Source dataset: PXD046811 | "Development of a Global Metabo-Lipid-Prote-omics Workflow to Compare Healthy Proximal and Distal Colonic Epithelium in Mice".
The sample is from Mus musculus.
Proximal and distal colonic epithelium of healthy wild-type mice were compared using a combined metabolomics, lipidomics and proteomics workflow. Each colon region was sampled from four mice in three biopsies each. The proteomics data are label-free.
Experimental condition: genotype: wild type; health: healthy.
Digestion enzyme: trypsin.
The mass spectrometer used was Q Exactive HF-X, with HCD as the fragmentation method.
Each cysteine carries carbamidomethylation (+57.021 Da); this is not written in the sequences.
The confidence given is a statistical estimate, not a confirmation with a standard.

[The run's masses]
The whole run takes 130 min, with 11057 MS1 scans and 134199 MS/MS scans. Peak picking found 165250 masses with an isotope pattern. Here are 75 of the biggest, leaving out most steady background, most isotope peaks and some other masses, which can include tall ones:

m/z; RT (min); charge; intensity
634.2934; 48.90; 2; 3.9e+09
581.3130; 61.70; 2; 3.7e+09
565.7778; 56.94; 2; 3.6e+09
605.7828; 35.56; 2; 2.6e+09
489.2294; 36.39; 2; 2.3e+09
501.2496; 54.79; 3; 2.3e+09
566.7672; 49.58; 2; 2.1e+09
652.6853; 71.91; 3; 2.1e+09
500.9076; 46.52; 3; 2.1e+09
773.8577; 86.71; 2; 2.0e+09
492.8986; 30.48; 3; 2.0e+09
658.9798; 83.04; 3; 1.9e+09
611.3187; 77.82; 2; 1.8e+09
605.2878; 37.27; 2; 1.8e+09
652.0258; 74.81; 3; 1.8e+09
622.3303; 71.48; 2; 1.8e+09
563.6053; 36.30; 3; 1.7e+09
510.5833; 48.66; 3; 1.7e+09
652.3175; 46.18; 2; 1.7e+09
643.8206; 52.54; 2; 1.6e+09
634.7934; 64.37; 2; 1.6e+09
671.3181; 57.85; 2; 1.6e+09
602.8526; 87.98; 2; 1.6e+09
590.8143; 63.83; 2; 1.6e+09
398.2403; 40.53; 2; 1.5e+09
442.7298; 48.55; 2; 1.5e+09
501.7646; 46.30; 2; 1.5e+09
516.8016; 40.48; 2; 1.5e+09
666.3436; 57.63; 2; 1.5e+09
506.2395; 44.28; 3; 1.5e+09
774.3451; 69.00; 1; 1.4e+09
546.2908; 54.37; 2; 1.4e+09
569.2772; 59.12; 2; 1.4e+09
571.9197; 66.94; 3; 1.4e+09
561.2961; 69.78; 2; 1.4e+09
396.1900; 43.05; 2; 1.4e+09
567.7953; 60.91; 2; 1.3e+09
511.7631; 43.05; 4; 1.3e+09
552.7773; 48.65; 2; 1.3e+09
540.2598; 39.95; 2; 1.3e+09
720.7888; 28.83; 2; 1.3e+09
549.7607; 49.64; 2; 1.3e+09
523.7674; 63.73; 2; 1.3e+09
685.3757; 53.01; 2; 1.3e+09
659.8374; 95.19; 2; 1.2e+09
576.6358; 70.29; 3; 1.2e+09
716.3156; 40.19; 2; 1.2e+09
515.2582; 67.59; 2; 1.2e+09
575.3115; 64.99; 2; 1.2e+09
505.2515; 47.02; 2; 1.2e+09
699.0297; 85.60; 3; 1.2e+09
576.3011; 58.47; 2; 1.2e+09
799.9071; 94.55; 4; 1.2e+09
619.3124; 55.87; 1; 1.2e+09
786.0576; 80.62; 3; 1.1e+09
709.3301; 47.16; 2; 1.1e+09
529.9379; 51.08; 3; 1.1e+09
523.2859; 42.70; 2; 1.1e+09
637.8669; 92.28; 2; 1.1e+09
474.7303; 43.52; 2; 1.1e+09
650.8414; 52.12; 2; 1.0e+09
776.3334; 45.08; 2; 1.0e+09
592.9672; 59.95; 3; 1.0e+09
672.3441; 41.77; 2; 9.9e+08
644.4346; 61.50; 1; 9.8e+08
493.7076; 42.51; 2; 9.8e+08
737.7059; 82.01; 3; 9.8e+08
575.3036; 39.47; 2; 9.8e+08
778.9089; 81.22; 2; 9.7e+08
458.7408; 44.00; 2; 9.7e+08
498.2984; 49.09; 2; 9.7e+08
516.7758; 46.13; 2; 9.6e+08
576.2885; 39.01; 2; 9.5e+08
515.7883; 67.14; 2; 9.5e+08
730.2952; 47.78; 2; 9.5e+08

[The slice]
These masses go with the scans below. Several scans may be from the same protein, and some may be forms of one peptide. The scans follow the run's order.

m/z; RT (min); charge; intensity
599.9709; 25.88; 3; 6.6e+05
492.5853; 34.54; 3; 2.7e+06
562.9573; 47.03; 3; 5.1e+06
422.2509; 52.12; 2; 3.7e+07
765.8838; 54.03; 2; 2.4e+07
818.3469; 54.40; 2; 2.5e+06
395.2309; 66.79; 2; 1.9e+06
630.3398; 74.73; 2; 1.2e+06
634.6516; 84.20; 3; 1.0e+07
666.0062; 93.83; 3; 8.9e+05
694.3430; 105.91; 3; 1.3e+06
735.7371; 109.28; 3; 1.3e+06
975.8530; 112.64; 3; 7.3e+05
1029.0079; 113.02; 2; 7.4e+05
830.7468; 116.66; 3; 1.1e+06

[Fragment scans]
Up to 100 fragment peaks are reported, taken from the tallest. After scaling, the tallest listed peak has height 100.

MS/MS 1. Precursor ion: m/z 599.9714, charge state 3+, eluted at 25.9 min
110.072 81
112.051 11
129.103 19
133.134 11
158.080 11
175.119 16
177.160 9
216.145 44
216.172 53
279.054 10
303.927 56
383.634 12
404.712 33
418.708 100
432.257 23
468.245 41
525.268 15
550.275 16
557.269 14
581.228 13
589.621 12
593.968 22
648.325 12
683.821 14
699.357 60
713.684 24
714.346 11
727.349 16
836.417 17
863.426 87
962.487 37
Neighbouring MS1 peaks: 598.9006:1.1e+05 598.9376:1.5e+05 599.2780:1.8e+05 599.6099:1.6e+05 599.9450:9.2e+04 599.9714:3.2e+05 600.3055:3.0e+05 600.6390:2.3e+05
Peptide candidates:
- R(me)ASGAGGQHVNTTDSAVR (35%)
Protein: Peptide chain release factor 1-like, mitochondrial (Mtrf1l, Q8BJU9), if the peptide is right
Matched peaks: y1 175.119, y4 432.257, y6 648.325, y8 863.426, y9 962.487, y10^2+ 550.275, b8 699.357, b9 836.417, b9^2+ 418.708, b10^2+ 468.245, b11^2+ 525.268, b14^2+ 683.821, b15^2+ 727.349, p-18^3+ 593.968, immonium H 110.072

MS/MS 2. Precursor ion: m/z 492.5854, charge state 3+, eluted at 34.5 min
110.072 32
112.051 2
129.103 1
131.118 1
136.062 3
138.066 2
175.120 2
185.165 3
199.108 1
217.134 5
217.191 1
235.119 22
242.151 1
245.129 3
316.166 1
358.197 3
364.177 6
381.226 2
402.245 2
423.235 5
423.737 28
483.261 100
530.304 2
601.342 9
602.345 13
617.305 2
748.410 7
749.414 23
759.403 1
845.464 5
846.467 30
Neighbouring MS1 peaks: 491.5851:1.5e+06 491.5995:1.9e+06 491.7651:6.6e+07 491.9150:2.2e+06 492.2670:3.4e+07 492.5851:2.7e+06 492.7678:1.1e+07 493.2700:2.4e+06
Peptide candidates:
- LQGADNSQNFRPK at M+1 (45%)
Protein: Gamma-2-syntrophin (Sntg2, Q925E0), if the peptide is right
Matched peaks: y11^2+ 617.305, b2 242.151, y1-18 129.103, y4-17 530.304

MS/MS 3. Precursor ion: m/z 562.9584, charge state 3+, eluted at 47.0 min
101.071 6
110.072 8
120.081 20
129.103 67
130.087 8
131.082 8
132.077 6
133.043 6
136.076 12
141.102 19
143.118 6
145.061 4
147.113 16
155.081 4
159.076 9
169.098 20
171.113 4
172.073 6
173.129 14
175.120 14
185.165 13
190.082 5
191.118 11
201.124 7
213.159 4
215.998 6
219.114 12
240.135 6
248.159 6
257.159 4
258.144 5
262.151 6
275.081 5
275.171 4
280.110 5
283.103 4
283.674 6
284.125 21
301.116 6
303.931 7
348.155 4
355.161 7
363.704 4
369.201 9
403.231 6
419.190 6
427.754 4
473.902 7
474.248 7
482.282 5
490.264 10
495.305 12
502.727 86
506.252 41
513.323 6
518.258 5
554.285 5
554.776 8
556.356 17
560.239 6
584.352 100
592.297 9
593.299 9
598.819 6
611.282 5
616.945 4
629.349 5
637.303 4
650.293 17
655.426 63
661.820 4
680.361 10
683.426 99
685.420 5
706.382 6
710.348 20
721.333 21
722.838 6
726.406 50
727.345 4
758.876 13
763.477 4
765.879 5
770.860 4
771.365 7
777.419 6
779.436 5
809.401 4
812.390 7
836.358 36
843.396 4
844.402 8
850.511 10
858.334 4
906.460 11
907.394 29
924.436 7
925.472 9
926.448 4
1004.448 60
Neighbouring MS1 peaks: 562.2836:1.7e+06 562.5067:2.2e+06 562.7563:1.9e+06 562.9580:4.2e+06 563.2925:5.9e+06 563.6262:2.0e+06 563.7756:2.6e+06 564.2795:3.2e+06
Peptide candidates:
- RVGLSAVPADACSGAQK (99%)
Protein: N-acylneuraminate cytidylyltransferase (Cmas, Q99KK2)
Matched peaks: y1 147.113, y2 275.171, y4 403.231, y5 490.264, y6 650.293, y7 721.333, y8 836.358, y9 907.394, y10 1004.448, y10^2+ 502.727, y16^2+ 765.879, b5^2+ 257.159, b6 584.352, b7 683.426, y1-18 129.103, y1-17 130.087, y2-17 258.144, b5-18 495.305, b5-18^2+ 248.159, b6-18^2+ 283.674, a6 556.356, a7 655.426, int(PAD) 284.125, int(PADA) 355.161, immonium Q 101.071, immonium C(cam) 133.043

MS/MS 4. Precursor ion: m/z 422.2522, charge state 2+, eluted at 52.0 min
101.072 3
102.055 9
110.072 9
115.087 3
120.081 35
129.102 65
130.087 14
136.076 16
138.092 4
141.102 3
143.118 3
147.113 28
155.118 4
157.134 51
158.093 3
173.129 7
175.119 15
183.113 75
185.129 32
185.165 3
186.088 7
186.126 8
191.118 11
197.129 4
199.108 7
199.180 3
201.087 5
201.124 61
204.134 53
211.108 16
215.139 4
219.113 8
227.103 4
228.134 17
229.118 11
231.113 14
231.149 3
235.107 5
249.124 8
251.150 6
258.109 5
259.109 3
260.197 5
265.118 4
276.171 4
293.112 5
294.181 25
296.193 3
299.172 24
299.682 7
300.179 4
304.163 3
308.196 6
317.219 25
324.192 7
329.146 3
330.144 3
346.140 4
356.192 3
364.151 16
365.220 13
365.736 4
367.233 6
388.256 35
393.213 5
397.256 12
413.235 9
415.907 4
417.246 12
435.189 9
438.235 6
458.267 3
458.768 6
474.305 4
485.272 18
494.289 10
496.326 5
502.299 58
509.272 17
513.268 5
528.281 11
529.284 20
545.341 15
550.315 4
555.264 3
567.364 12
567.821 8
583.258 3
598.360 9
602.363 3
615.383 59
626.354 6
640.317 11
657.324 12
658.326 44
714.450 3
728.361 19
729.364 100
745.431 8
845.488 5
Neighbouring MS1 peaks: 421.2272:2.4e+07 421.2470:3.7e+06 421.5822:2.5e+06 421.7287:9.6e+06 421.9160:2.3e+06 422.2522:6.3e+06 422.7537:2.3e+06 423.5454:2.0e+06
Peptide candidates:
- EVLNALGK (99%)
Protein: Amine oxidase [flavin-containing] A (Maoa, Q64133)
Matched peaks: y1 147.113, y2 204.134, y3 317.219, y4 388.256, y5 502.299, y6 615.383, y6^2+ 308.196, y7 714.450, b2 229.118, y1-18 129.102, y1-17 130.087, y5-17 485.272, y6-17 598.360, y6-17^2+ 299.682, b2-18 211.108, b3-18 324.192, b4-18 438.235, b5-18 509.272, a1 102.055, a2 201.124, int(LNA) 299.172, int(NALG) 356.192
Further peaks fit a co-eluting peptide: IAEYAFK, charge 2, m/z 421.23; its peaks: b2 185.129, y2 294.181, y3 365.220, y4 528.281, y5 657.324, y6 728.361

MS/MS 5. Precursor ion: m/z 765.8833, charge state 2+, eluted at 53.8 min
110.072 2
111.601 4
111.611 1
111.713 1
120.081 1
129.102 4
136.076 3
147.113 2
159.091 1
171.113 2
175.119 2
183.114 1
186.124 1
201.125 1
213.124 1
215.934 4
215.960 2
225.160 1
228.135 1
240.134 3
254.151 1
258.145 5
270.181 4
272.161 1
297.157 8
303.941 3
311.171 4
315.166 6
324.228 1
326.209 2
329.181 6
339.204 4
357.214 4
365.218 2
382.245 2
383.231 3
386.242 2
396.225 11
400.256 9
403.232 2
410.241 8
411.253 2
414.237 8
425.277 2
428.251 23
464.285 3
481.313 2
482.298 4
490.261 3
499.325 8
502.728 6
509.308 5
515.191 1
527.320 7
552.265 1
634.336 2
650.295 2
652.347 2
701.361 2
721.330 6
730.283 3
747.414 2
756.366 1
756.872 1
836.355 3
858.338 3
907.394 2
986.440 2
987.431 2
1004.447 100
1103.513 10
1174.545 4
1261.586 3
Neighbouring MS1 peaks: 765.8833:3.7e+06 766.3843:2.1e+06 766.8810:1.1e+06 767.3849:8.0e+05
Against scan 3, the neutral mass is about 156.10 Da lighter. The peaks in common include that scan's y4, y5, y6, y7, y8, y9, y10 and y10^2+. Moved by the same mass: scan 3's b6 to 428.251 (b5 here), b7 to 527.320 (b6 here).
Peptide candidates:
- VGLSAVPADACSGAQK (99%)
Protein: N-acylneuraminate cytidylyltransferase (Cmas, Q99KK2)
Matched peaks: y1 147.113, y4 403.232, y5 490.261, y6 650.295, y7 721.330, y8 836.355, y9 907.394, y10 1004.447, y10^2+ 502.728, y11 1103.513, y11^2+ 552.265, y12 1174.545, y13 1261.586, b3 270.181, b4 357.214, b5 428.251, b6 527.320, y2-17 258.145, y3-17 329.181, y10-18 986.440, b4-18 339.204, b5-18 410.241, b6-18 509.308, a2 129.102, a5 400.256, a6 499.325, p-18^2+ 756.872, int(GL) 171.113, int(LS-18) 183.114, int(LS) 201.125, int(LSA-18) 254.151, int(LSA) 272.161, int(PADAC) 515.191

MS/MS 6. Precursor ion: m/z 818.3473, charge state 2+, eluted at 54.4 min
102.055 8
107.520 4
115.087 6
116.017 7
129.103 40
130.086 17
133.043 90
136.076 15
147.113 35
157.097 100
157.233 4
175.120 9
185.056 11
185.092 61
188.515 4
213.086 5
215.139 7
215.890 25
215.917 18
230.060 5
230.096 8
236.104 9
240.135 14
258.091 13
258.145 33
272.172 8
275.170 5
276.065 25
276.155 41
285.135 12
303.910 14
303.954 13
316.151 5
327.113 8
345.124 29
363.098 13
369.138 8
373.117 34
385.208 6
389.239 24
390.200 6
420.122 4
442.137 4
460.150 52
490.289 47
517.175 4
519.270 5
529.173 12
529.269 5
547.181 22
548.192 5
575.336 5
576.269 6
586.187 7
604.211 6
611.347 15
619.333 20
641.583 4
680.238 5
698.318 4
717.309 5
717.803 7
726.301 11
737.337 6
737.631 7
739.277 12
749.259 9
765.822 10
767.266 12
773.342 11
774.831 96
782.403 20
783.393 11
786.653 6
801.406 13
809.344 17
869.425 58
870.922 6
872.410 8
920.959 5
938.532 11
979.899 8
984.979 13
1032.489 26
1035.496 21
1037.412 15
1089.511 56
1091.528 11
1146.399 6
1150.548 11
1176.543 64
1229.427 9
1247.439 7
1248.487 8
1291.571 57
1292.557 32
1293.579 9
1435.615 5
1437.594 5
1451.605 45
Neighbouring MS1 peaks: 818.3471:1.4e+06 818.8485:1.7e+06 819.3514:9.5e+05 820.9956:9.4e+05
Peptide candidates:
- SPCDSGYSYETIEK (99%)
Protein: Microtubule-associated protein 1B (Map1b, P14873)
Matched peaks: y1 147.113, y2 276.155, y3 389.239, y4 490.289, y5 619.333, y7 869.425, y8 1032.489, y9 1089.511, y10 1176.543, y11 1291.571, y12 1451.605, y12^2+ 726.301, y13^2+ 774.831, b2 185.092, b3 345.124, b4 460.150, b5 547.181, b7 767.266, b10 1146.399, y1-18 129.103, y1-17 130.086, y2-18 258.145, y13-18^2+ 765.822, b3-18 327.113, b4-18 442.137, b5-18 529.173, b7-18 749.259, a2 157.097, a7 739.277, p-18^2+ 809.344, int(TI) 215.139, int(PC-28) 230.096, int(PC) 258.091, int(CD) 276.065, int(CDS) 363.098, int(PCD) 373.117, int(CDSG) 420.122, int(PCDSG) 517.175, int(PCDSGY) 680.238, immonium E 102.055, immonium C(cam) 133.043, immonium Y 136.076

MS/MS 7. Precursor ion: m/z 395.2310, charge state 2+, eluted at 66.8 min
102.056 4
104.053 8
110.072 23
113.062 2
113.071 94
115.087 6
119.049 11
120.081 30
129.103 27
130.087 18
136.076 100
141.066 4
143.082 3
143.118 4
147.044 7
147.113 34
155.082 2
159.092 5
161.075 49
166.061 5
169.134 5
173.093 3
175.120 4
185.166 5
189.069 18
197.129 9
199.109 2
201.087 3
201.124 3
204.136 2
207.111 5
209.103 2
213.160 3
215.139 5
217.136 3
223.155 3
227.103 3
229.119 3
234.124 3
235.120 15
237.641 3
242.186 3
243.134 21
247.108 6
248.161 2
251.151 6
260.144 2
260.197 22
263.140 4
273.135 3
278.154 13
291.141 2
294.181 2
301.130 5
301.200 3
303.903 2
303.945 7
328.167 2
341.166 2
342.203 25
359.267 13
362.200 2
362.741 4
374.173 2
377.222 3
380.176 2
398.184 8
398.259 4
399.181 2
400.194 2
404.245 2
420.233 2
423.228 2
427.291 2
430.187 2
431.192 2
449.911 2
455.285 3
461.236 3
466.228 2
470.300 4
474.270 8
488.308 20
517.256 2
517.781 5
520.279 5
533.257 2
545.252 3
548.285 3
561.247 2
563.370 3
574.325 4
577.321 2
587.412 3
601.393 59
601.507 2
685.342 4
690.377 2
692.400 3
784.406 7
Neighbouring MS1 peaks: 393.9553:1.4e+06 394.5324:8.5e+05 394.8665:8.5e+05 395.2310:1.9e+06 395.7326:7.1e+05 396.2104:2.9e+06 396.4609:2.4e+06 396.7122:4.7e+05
Peptide candidates:
- GMLEVIK (98%)
Protein: N-acylneuraminate-9-phosphatase (Nanp, Q9CPT3)
Matched peaks: y1 147.113, y2 260.197, y3 359.267, y4 488.308, y5 601.393, y5^2+ 301.200, b2 189.069, b4 431.192, y1-18 129.103, y1-17 130.087, y2-18 242.186, y4-18 470.300, a2 161.075, int(LEV) 342.203, int(MLE) 374.173, int(LEVI) 455.285, immonium E 102.056, immonium M 104.053

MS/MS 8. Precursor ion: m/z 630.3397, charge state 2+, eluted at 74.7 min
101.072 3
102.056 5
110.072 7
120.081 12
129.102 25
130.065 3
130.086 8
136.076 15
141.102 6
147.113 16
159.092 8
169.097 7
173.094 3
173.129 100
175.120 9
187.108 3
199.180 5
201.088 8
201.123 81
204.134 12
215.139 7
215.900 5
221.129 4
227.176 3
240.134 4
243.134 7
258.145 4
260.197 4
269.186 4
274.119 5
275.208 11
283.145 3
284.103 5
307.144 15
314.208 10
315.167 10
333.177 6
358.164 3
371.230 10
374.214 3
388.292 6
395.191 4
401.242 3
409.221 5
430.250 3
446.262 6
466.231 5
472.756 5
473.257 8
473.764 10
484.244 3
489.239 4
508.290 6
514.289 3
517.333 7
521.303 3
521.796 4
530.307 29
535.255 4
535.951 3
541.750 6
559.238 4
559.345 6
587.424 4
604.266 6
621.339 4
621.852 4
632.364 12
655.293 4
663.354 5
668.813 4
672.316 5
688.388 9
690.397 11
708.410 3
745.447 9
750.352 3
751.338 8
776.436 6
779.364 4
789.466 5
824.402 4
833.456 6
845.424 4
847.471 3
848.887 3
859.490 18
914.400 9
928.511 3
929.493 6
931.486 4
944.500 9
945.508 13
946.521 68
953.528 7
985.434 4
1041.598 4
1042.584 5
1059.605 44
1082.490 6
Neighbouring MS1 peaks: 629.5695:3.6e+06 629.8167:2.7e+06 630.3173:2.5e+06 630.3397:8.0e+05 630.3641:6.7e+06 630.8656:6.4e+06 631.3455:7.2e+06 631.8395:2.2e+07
Peptide candidates:
- (pyro)-QTLSALKLDCK (90%)
Protein: N-acylneuraminate cytidylyltransferase (Cmas, Q99KK2)
Matched peaks: y1 147.113, y2 307.144, y4 535.255, y5 663.354, y6 776.436, y7 847.471, b5 484.244, b9 953.528, y1-18 129.102, y1-17 130.086, b4-18 395.191, b5-18 466.231, immonium Q 101.072
Further peaks fit a co-eluting peptide: SLLSNLDEIKK, charge 2, m/z 630.36; its peaks: b2 201.123, y2 275.208, b3 314.208, y3 388.292, b4 401.242, y4 517.333, y5 632.364, y6 745.447, y7 859.490, y8 946.521, y9 1059.605

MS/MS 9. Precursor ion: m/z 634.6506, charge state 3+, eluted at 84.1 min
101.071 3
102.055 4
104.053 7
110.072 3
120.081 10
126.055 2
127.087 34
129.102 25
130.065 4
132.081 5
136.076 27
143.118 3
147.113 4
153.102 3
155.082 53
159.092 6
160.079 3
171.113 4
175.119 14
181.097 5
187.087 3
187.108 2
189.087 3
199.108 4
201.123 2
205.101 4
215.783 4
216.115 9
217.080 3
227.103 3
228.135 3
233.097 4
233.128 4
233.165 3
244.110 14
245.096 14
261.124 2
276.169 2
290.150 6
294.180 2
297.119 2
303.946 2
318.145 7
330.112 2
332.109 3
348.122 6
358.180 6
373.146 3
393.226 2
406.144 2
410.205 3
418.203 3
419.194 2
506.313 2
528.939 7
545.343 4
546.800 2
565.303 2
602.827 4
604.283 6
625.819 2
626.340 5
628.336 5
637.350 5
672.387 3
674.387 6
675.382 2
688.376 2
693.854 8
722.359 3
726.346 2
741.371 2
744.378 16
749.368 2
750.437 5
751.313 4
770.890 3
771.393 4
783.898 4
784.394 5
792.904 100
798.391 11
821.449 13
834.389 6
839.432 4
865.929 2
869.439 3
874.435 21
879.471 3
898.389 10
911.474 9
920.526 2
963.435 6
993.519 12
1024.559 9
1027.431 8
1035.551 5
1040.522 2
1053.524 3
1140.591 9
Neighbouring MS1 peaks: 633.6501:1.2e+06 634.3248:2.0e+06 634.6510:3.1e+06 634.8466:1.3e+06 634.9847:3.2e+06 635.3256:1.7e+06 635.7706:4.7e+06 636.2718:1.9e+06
Peptide candidates:
- GPYPTMYTYRPWTIR (99%)
Protein: Methylmalonyl-CoA mutase, mitochondrial (Mmut, P16332)
Matched peaks: y1 175.119, y5 672.387, y8^2+ 546.800, y9^2+ 628.336, y10^2+ 693.854, y11^2+ 744.378, y12^2+ 792.904, y12^3+ 528.939, y13^2+ 874.435, b2 155.082, b3 318.145, y12-18^2+ 783.898, y12-17^2+ 784.394, y13-17^2+ 865.929, a2 127.087, a3 290.150, int(PT-28) 171.113, int(PT-18) 181.097, int(PT) 199.108, int(TM-28) 205.101, int(TM) 233.097, int(PY-28) 233.128, int(PY) 261.124, immonium M 104.053, immonium Y 136.076, immonium W 159.092
Further peaks fit a co-eluting peptide: KFNELMIAFR, charge 2, m/z 634.85; its peaks: b2 276.169, y3 393.226, y4 506.313, y5 637.350, y6 750.437, y7 879.471, y8 993.519, y9 1140.591

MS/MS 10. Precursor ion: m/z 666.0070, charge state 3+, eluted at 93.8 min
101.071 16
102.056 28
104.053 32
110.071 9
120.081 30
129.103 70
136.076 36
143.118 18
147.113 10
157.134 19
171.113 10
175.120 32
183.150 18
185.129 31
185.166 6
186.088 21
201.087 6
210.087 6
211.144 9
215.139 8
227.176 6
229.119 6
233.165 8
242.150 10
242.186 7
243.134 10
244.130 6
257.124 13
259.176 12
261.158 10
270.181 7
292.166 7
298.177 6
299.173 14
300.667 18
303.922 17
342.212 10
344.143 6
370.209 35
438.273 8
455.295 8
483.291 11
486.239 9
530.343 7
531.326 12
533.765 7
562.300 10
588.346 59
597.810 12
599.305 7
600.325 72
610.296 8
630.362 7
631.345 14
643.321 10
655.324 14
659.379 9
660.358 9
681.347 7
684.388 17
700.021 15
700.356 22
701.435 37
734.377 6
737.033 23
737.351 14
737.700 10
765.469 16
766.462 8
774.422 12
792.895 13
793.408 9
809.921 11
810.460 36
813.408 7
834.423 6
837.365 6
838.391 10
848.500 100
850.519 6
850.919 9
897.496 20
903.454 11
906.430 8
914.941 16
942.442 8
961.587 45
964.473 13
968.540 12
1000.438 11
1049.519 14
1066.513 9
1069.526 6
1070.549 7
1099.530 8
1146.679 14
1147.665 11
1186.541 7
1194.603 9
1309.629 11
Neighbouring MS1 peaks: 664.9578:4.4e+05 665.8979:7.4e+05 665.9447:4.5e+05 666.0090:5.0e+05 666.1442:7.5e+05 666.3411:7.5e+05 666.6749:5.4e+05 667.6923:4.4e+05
Peptide candidates:
- YKGPDFEYVSPIPAWAR (90%)
Protein: Pseudouridylate synthase RPUSD2 (Rpusd2, Q149F1)
Matched peaks: y1 175.120, y5 600.325, y5^2+ 300.667, y7 810.460, y8 897.496, b2 292.166, b7 837.365, b8 1000.438, b10 1186.541, y4-17 486.239, immonium E 102.056, immonium F 120.081, immonium Y 136.076
Further peaks fit a co-eluting peptide: LAGQIFLGGSIVR, charge 2, m/z 665.90; its peaks: b2 185.129, b3 242.150, b4 370.209, b5 483.291, y5 531.326, y6 588.346, b6 630.362, y7 701.435, y8 848.500, y9 961.587

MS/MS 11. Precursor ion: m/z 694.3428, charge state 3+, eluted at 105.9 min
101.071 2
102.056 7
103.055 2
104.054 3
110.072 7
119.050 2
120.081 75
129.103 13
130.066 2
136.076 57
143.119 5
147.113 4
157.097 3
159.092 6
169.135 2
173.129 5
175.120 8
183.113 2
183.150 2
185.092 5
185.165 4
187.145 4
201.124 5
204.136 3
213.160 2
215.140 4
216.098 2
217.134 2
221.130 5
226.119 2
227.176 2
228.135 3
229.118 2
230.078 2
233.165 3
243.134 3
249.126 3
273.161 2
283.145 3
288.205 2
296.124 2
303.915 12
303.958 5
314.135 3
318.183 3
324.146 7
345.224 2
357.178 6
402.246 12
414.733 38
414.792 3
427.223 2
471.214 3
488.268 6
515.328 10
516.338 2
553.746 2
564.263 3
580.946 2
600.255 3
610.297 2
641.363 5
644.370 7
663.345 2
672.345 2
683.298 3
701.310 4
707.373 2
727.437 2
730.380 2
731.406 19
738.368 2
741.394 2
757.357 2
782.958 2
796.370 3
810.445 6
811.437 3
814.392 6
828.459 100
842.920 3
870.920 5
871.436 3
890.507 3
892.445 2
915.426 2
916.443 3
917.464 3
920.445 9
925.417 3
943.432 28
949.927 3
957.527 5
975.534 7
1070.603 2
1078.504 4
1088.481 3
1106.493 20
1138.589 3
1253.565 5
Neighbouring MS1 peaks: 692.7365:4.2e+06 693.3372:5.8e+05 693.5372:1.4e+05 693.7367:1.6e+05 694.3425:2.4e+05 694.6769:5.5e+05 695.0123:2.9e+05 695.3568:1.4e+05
Peptide candidates:
- WHFETLEYFPSELGGLR (99%)
Protein: Peptide chain release factor 1-like, mitochondrial (Mtrf1l, Q8BJU9)
Matched peaks: y1 175.120, y2 288.205, y3 345.224, y4 402.246, y5 515.328, y6 644.370, y7 731.406, y8 828.459, y8^2+ 414.733, y9 975.534, y9^2+ 488.268, y10 1138.589, y13^2+ 741.394, b2 324.146, b3 471.214, b4 600.255, b5 701.310, b6 814.392, b7 943.432, b8 1106.493, b8^2+ 553.746, b9 1253.565, y8-18 810.445, y8-17 811.437, y9-18 957.527, y15-17^2+ 870.920, b5-18 683.298, b6-18 796.370, b7-18 925.417, b8-18 1088.481, a8 1078.504, int(PS-28) 157.097, int(PS) 185.092, int(TL-28) 187.145, int(TL) 215.140, int(LGG) 228.135, int(LE) 243.134, int(PSE-18) 296.124, int(PSE) 314.135, int(ELGG) 357.178, int(PSEL) 427.223, immonium E 102.056, immonium H 110.072, immonium F 120.081, immonium Y 136.076, immonium W 159.092

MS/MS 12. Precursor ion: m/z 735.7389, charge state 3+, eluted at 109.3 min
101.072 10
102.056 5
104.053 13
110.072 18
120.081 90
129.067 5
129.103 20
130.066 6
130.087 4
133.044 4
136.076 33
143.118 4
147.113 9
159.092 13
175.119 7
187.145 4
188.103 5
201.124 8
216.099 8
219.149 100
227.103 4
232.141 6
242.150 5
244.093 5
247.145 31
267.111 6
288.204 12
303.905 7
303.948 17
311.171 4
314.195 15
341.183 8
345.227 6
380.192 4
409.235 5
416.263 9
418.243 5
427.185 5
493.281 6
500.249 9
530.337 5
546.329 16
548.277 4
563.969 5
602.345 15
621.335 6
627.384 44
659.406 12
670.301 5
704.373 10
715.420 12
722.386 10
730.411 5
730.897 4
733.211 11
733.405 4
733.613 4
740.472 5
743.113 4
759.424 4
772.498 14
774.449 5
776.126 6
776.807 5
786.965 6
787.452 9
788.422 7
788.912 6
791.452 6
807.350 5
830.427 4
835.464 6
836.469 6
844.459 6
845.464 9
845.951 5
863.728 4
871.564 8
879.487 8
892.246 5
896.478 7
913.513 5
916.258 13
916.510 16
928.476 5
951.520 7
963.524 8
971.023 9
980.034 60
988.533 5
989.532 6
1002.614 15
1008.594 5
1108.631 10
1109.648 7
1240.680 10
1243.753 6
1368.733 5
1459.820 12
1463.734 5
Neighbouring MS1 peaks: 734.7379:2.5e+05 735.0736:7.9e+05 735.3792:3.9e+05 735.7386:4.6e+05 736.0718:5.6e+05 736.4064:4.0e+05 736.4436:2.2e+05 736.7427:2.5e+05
Peptide candidates:
- FVGGSGQISEQIMVLLGDKVK (99%)
Protein: Amine oxidase [flavin-containing] A (Maoa, Q64133)
Matched peaks: y1 147.113, y5 546.329, y6 659.406, y7 772.498, y8 871.564, y9 1002.614, y11 1243.753, y13 1459.820, y13^2+ 730.411, y14^2+ 786.965, y16^2+ 879.487, y18^2+ 951.520, y19^2+ 980.034, b2 247.145, y1-18 129.103, y1-17 130.087, y19-18^2+ 971.023, a2 219.149, immonium Q 101.072, immonium E 102.056, immonium M 104.053, immonium F 120.081

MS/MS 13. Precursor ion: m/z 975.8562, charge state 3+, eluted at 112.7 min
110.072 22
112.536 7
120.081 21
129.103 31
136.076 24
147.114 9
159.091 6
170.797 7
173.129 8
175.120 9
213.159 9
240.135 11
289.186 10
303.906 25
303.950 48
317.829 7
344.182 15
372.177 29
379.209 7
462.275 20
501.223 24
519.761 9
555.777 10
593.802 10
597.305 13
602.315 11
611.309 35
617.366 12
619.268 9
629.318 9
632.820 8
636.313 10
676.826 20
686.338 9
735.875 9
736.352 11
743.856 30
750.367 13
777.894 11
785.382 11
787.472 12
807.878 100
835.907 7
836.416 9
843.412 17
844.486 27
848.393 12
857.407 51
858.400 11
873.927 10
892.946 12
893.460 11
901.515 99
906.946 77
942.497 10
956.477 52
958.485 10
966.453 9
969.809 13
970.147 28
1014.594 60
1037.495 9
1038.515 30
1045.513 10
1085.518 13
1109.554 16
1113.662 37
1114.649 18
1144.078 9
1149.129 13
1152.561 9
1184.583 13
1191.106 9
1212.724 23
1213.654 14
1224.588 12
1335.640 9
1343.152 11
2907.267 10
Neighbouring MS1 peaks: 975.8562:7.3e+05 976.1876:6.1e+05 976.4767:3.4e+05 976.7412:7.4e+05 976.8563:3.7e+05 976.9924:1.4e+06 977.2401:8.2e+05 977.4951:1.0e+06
Peptide candidates:
- (ac)-TDLEKPSITGHMFDVVVIGGGISGLAAAK (99%)
Protein: Amine oxidase [flavin-containing] A (Maoa, Q64133)
Matched peaks: y1 147.114, y3 289.186, y7 617.366, y9 787.472, y10 844.486, y11 901.515, y12 1014.594, y13 1113.662, y14 1212.724, y24^2+ 1149.129, b3 372.177, b4 501.223, b5 629.318, b11^2+ 611.309, b12^2+ 676.826, b13^2+ 750.367, b14^2+ 807.878, b15^2+ 857.407, b16^2+ 906.946, b17^2+ 956.477, y1-18 129.103, b11-18^2+ 602.315, b12-17 1335.640, b15-18^2+ 848.393, a3 344.182, int(VI) 213.159, immonium H 110.072, immonium F 120.081

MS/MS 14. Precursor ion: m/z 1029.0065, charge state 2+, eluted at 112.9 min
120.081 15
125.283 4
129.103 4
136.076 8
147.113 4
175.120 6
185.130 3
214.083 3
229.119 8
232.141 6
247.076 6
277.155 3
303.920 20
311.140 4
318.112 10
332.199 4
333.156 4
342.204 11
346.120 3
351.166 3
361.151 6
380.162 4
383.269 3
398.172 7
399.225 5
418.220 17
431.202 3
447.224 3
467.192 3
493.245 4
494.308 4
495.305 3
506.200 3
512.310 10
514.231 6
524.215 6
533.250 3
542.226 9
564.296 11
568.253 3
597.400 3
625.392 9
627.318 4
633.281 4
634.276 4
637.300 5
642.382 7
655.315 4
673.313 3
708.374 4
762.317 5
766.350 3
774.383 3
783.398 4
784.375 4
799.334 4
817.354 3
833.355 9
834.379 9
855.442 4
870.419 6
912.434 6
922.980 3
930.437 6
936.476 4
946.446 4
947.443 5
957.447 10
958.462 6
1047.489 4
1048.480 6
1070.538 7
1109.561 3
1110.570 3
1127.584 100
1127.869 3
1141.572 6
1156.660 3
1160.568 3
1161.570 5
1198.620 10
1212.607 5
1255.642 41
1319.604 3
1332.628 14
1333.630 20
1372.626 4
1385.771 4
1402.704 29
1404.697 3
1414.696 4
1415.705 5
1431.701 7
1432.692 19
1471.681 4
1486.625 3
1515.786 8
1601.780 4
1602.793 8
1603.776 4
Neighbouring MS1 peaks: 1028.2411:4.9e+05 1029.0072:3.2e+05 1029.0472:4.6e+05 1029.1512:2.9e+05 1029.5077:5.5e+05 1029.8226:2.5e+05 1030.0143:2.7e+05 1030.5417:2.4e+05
Peptide candidates:
- GSSFYIFGAPPVSTLDWGR (99%)
Protein: Gamma-2-syntrophin (Sntg2, Q925E0)
Matched peaks: y1 175.120, y2 232.141, y3 418.220, y4 533.250, y10 1127.584, y10^2+ 564.296, y11 1198.620, y12 1255.642, y13 1402.704, y14 1515.786, b5 542.226, b6 655.315, b9 930.437, y10-17 1110.570, b3-18 214.083, b4-18 361.151, b5-18 524.215, b6-18 637.300, b7-18 784.375, b9-18 912.434, a5 514.231, a6 627.318, int(YI) 277.155, int(FY) 311.140, int(SFY-18) 380.162, int(SFY) 398.172, immonium F 120.081, immonium Y 136.076
Further peaks fit a co-eluting peptide: EVLLGIVGDLTIAESNCPR, charge 2, m/z 1028.55; its peaks: b2 229.119, b3 342.204, b5 512.310, b6 625.392, y5 633.281, y6 762.317, y7 833.355, y8 946.446, y9 1047.489, y10 1160.568, y12 1332.628

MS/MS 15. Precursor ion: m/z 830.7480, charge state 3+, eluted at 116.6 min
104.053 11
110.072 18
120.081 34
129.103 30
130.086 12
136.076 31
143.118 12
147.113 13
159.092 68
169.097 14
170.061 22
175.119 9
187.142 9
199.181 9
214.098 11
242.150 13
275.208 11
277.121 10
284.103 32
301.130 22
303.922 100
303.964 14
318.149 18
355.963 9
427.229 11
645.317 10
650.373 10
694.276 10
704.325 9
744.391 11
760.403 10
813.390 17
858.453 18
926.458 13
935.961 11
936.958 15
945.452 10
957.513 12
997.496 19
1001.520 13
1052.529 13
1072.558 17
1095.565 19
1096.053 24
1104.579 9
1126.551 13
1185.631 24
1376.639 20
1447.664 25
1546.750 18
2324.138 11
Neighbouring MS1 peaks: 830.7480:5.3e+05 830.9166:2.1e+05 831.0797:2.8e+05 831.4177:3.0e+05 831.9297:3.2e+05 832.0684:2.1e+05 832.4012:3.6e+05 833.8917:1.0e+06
Peptide candidates:
- WNSTLQTLVASYEAYEDLMKK (99%)
Protein: Tyrosine-protein phosphatase non-receptor type 23 (Ptpn23, Q6PB44)
Matched peaks: y1 147.113, y2 275.208, y7 926.458, y8 997.496, y9 1126.551, y10^2+ 645.317, y11 1376.639, y12 1447.664, y13 1546.750, y17^2+ 1001.520, y19^2+ 1095.565, b2 301.130, y1-18 129.103, y1-17 130.086, y16-18^2+ 935.961, b2-17 284.103, b7-18 813.390, int(LQ) 242.150, immonium M 104.053, immonium Y 136.076, immonium W 159.092

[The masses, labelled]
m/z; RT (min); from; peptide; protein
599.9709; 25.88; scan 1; R(me)ASGAGGQHVNTTDSAVR (only a guess); Mtrf1l, if the peptide is right
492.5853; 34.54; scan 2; LQGADNSQNFRPK at M+1 (only a guess); Sntg2, if the peptide is right
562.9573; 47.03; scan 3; RVGLSAVPADACSGAQK; Cmas
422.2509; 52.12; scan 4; EVLNALGK; Maoa
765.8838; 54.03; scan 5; VGLSAVPADACSGAQK; Cmas
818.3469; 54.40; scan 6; SPCDSGYSYETIEK; Map1b
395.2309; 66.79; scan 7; GMLEVIK; Nanp
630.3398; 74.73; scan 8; (pyro)-QTLSALKLDCK; Cmas
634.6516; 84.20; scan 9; GPYPTMYTYRPWTIR; Mmut
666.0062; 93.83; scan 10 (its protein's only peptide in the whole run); YKGPDFEYVSPIPAWAR; Rpusd2 (rests on one peptide)
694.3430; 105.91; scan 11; WHFETLEYFPSELGGLR; Mtrf1l
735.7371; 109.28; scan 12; FVGGSGQISEQIMVLLGDKVK; Maoa
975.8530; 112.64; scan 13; (ac)-TDLEKPSITGHMFDVVVIGGGISGLAAAK; Maoa
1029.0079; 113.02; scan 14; GSSFYIFGAPPVSTLDWGR; Sntg2
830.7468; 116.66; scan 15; WNSTLQTLVASYEAYEDLMKK; Ptpn23

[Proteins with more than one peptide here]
- Scans 3, 5 and 8: 3 peptides of N-acylneuraminate cytidylyltransferase (Cmas, Q99KK2). These scans cover residues 330-340 and 381-397 of its 432 residues.
- Scans 4, 12 and 13: 3 peptides of Amine oxidase [flavin-containing] A (Maoa, Q64133). These scans cover residues 2-30, 219-239 and 458-465 of its 526 residues.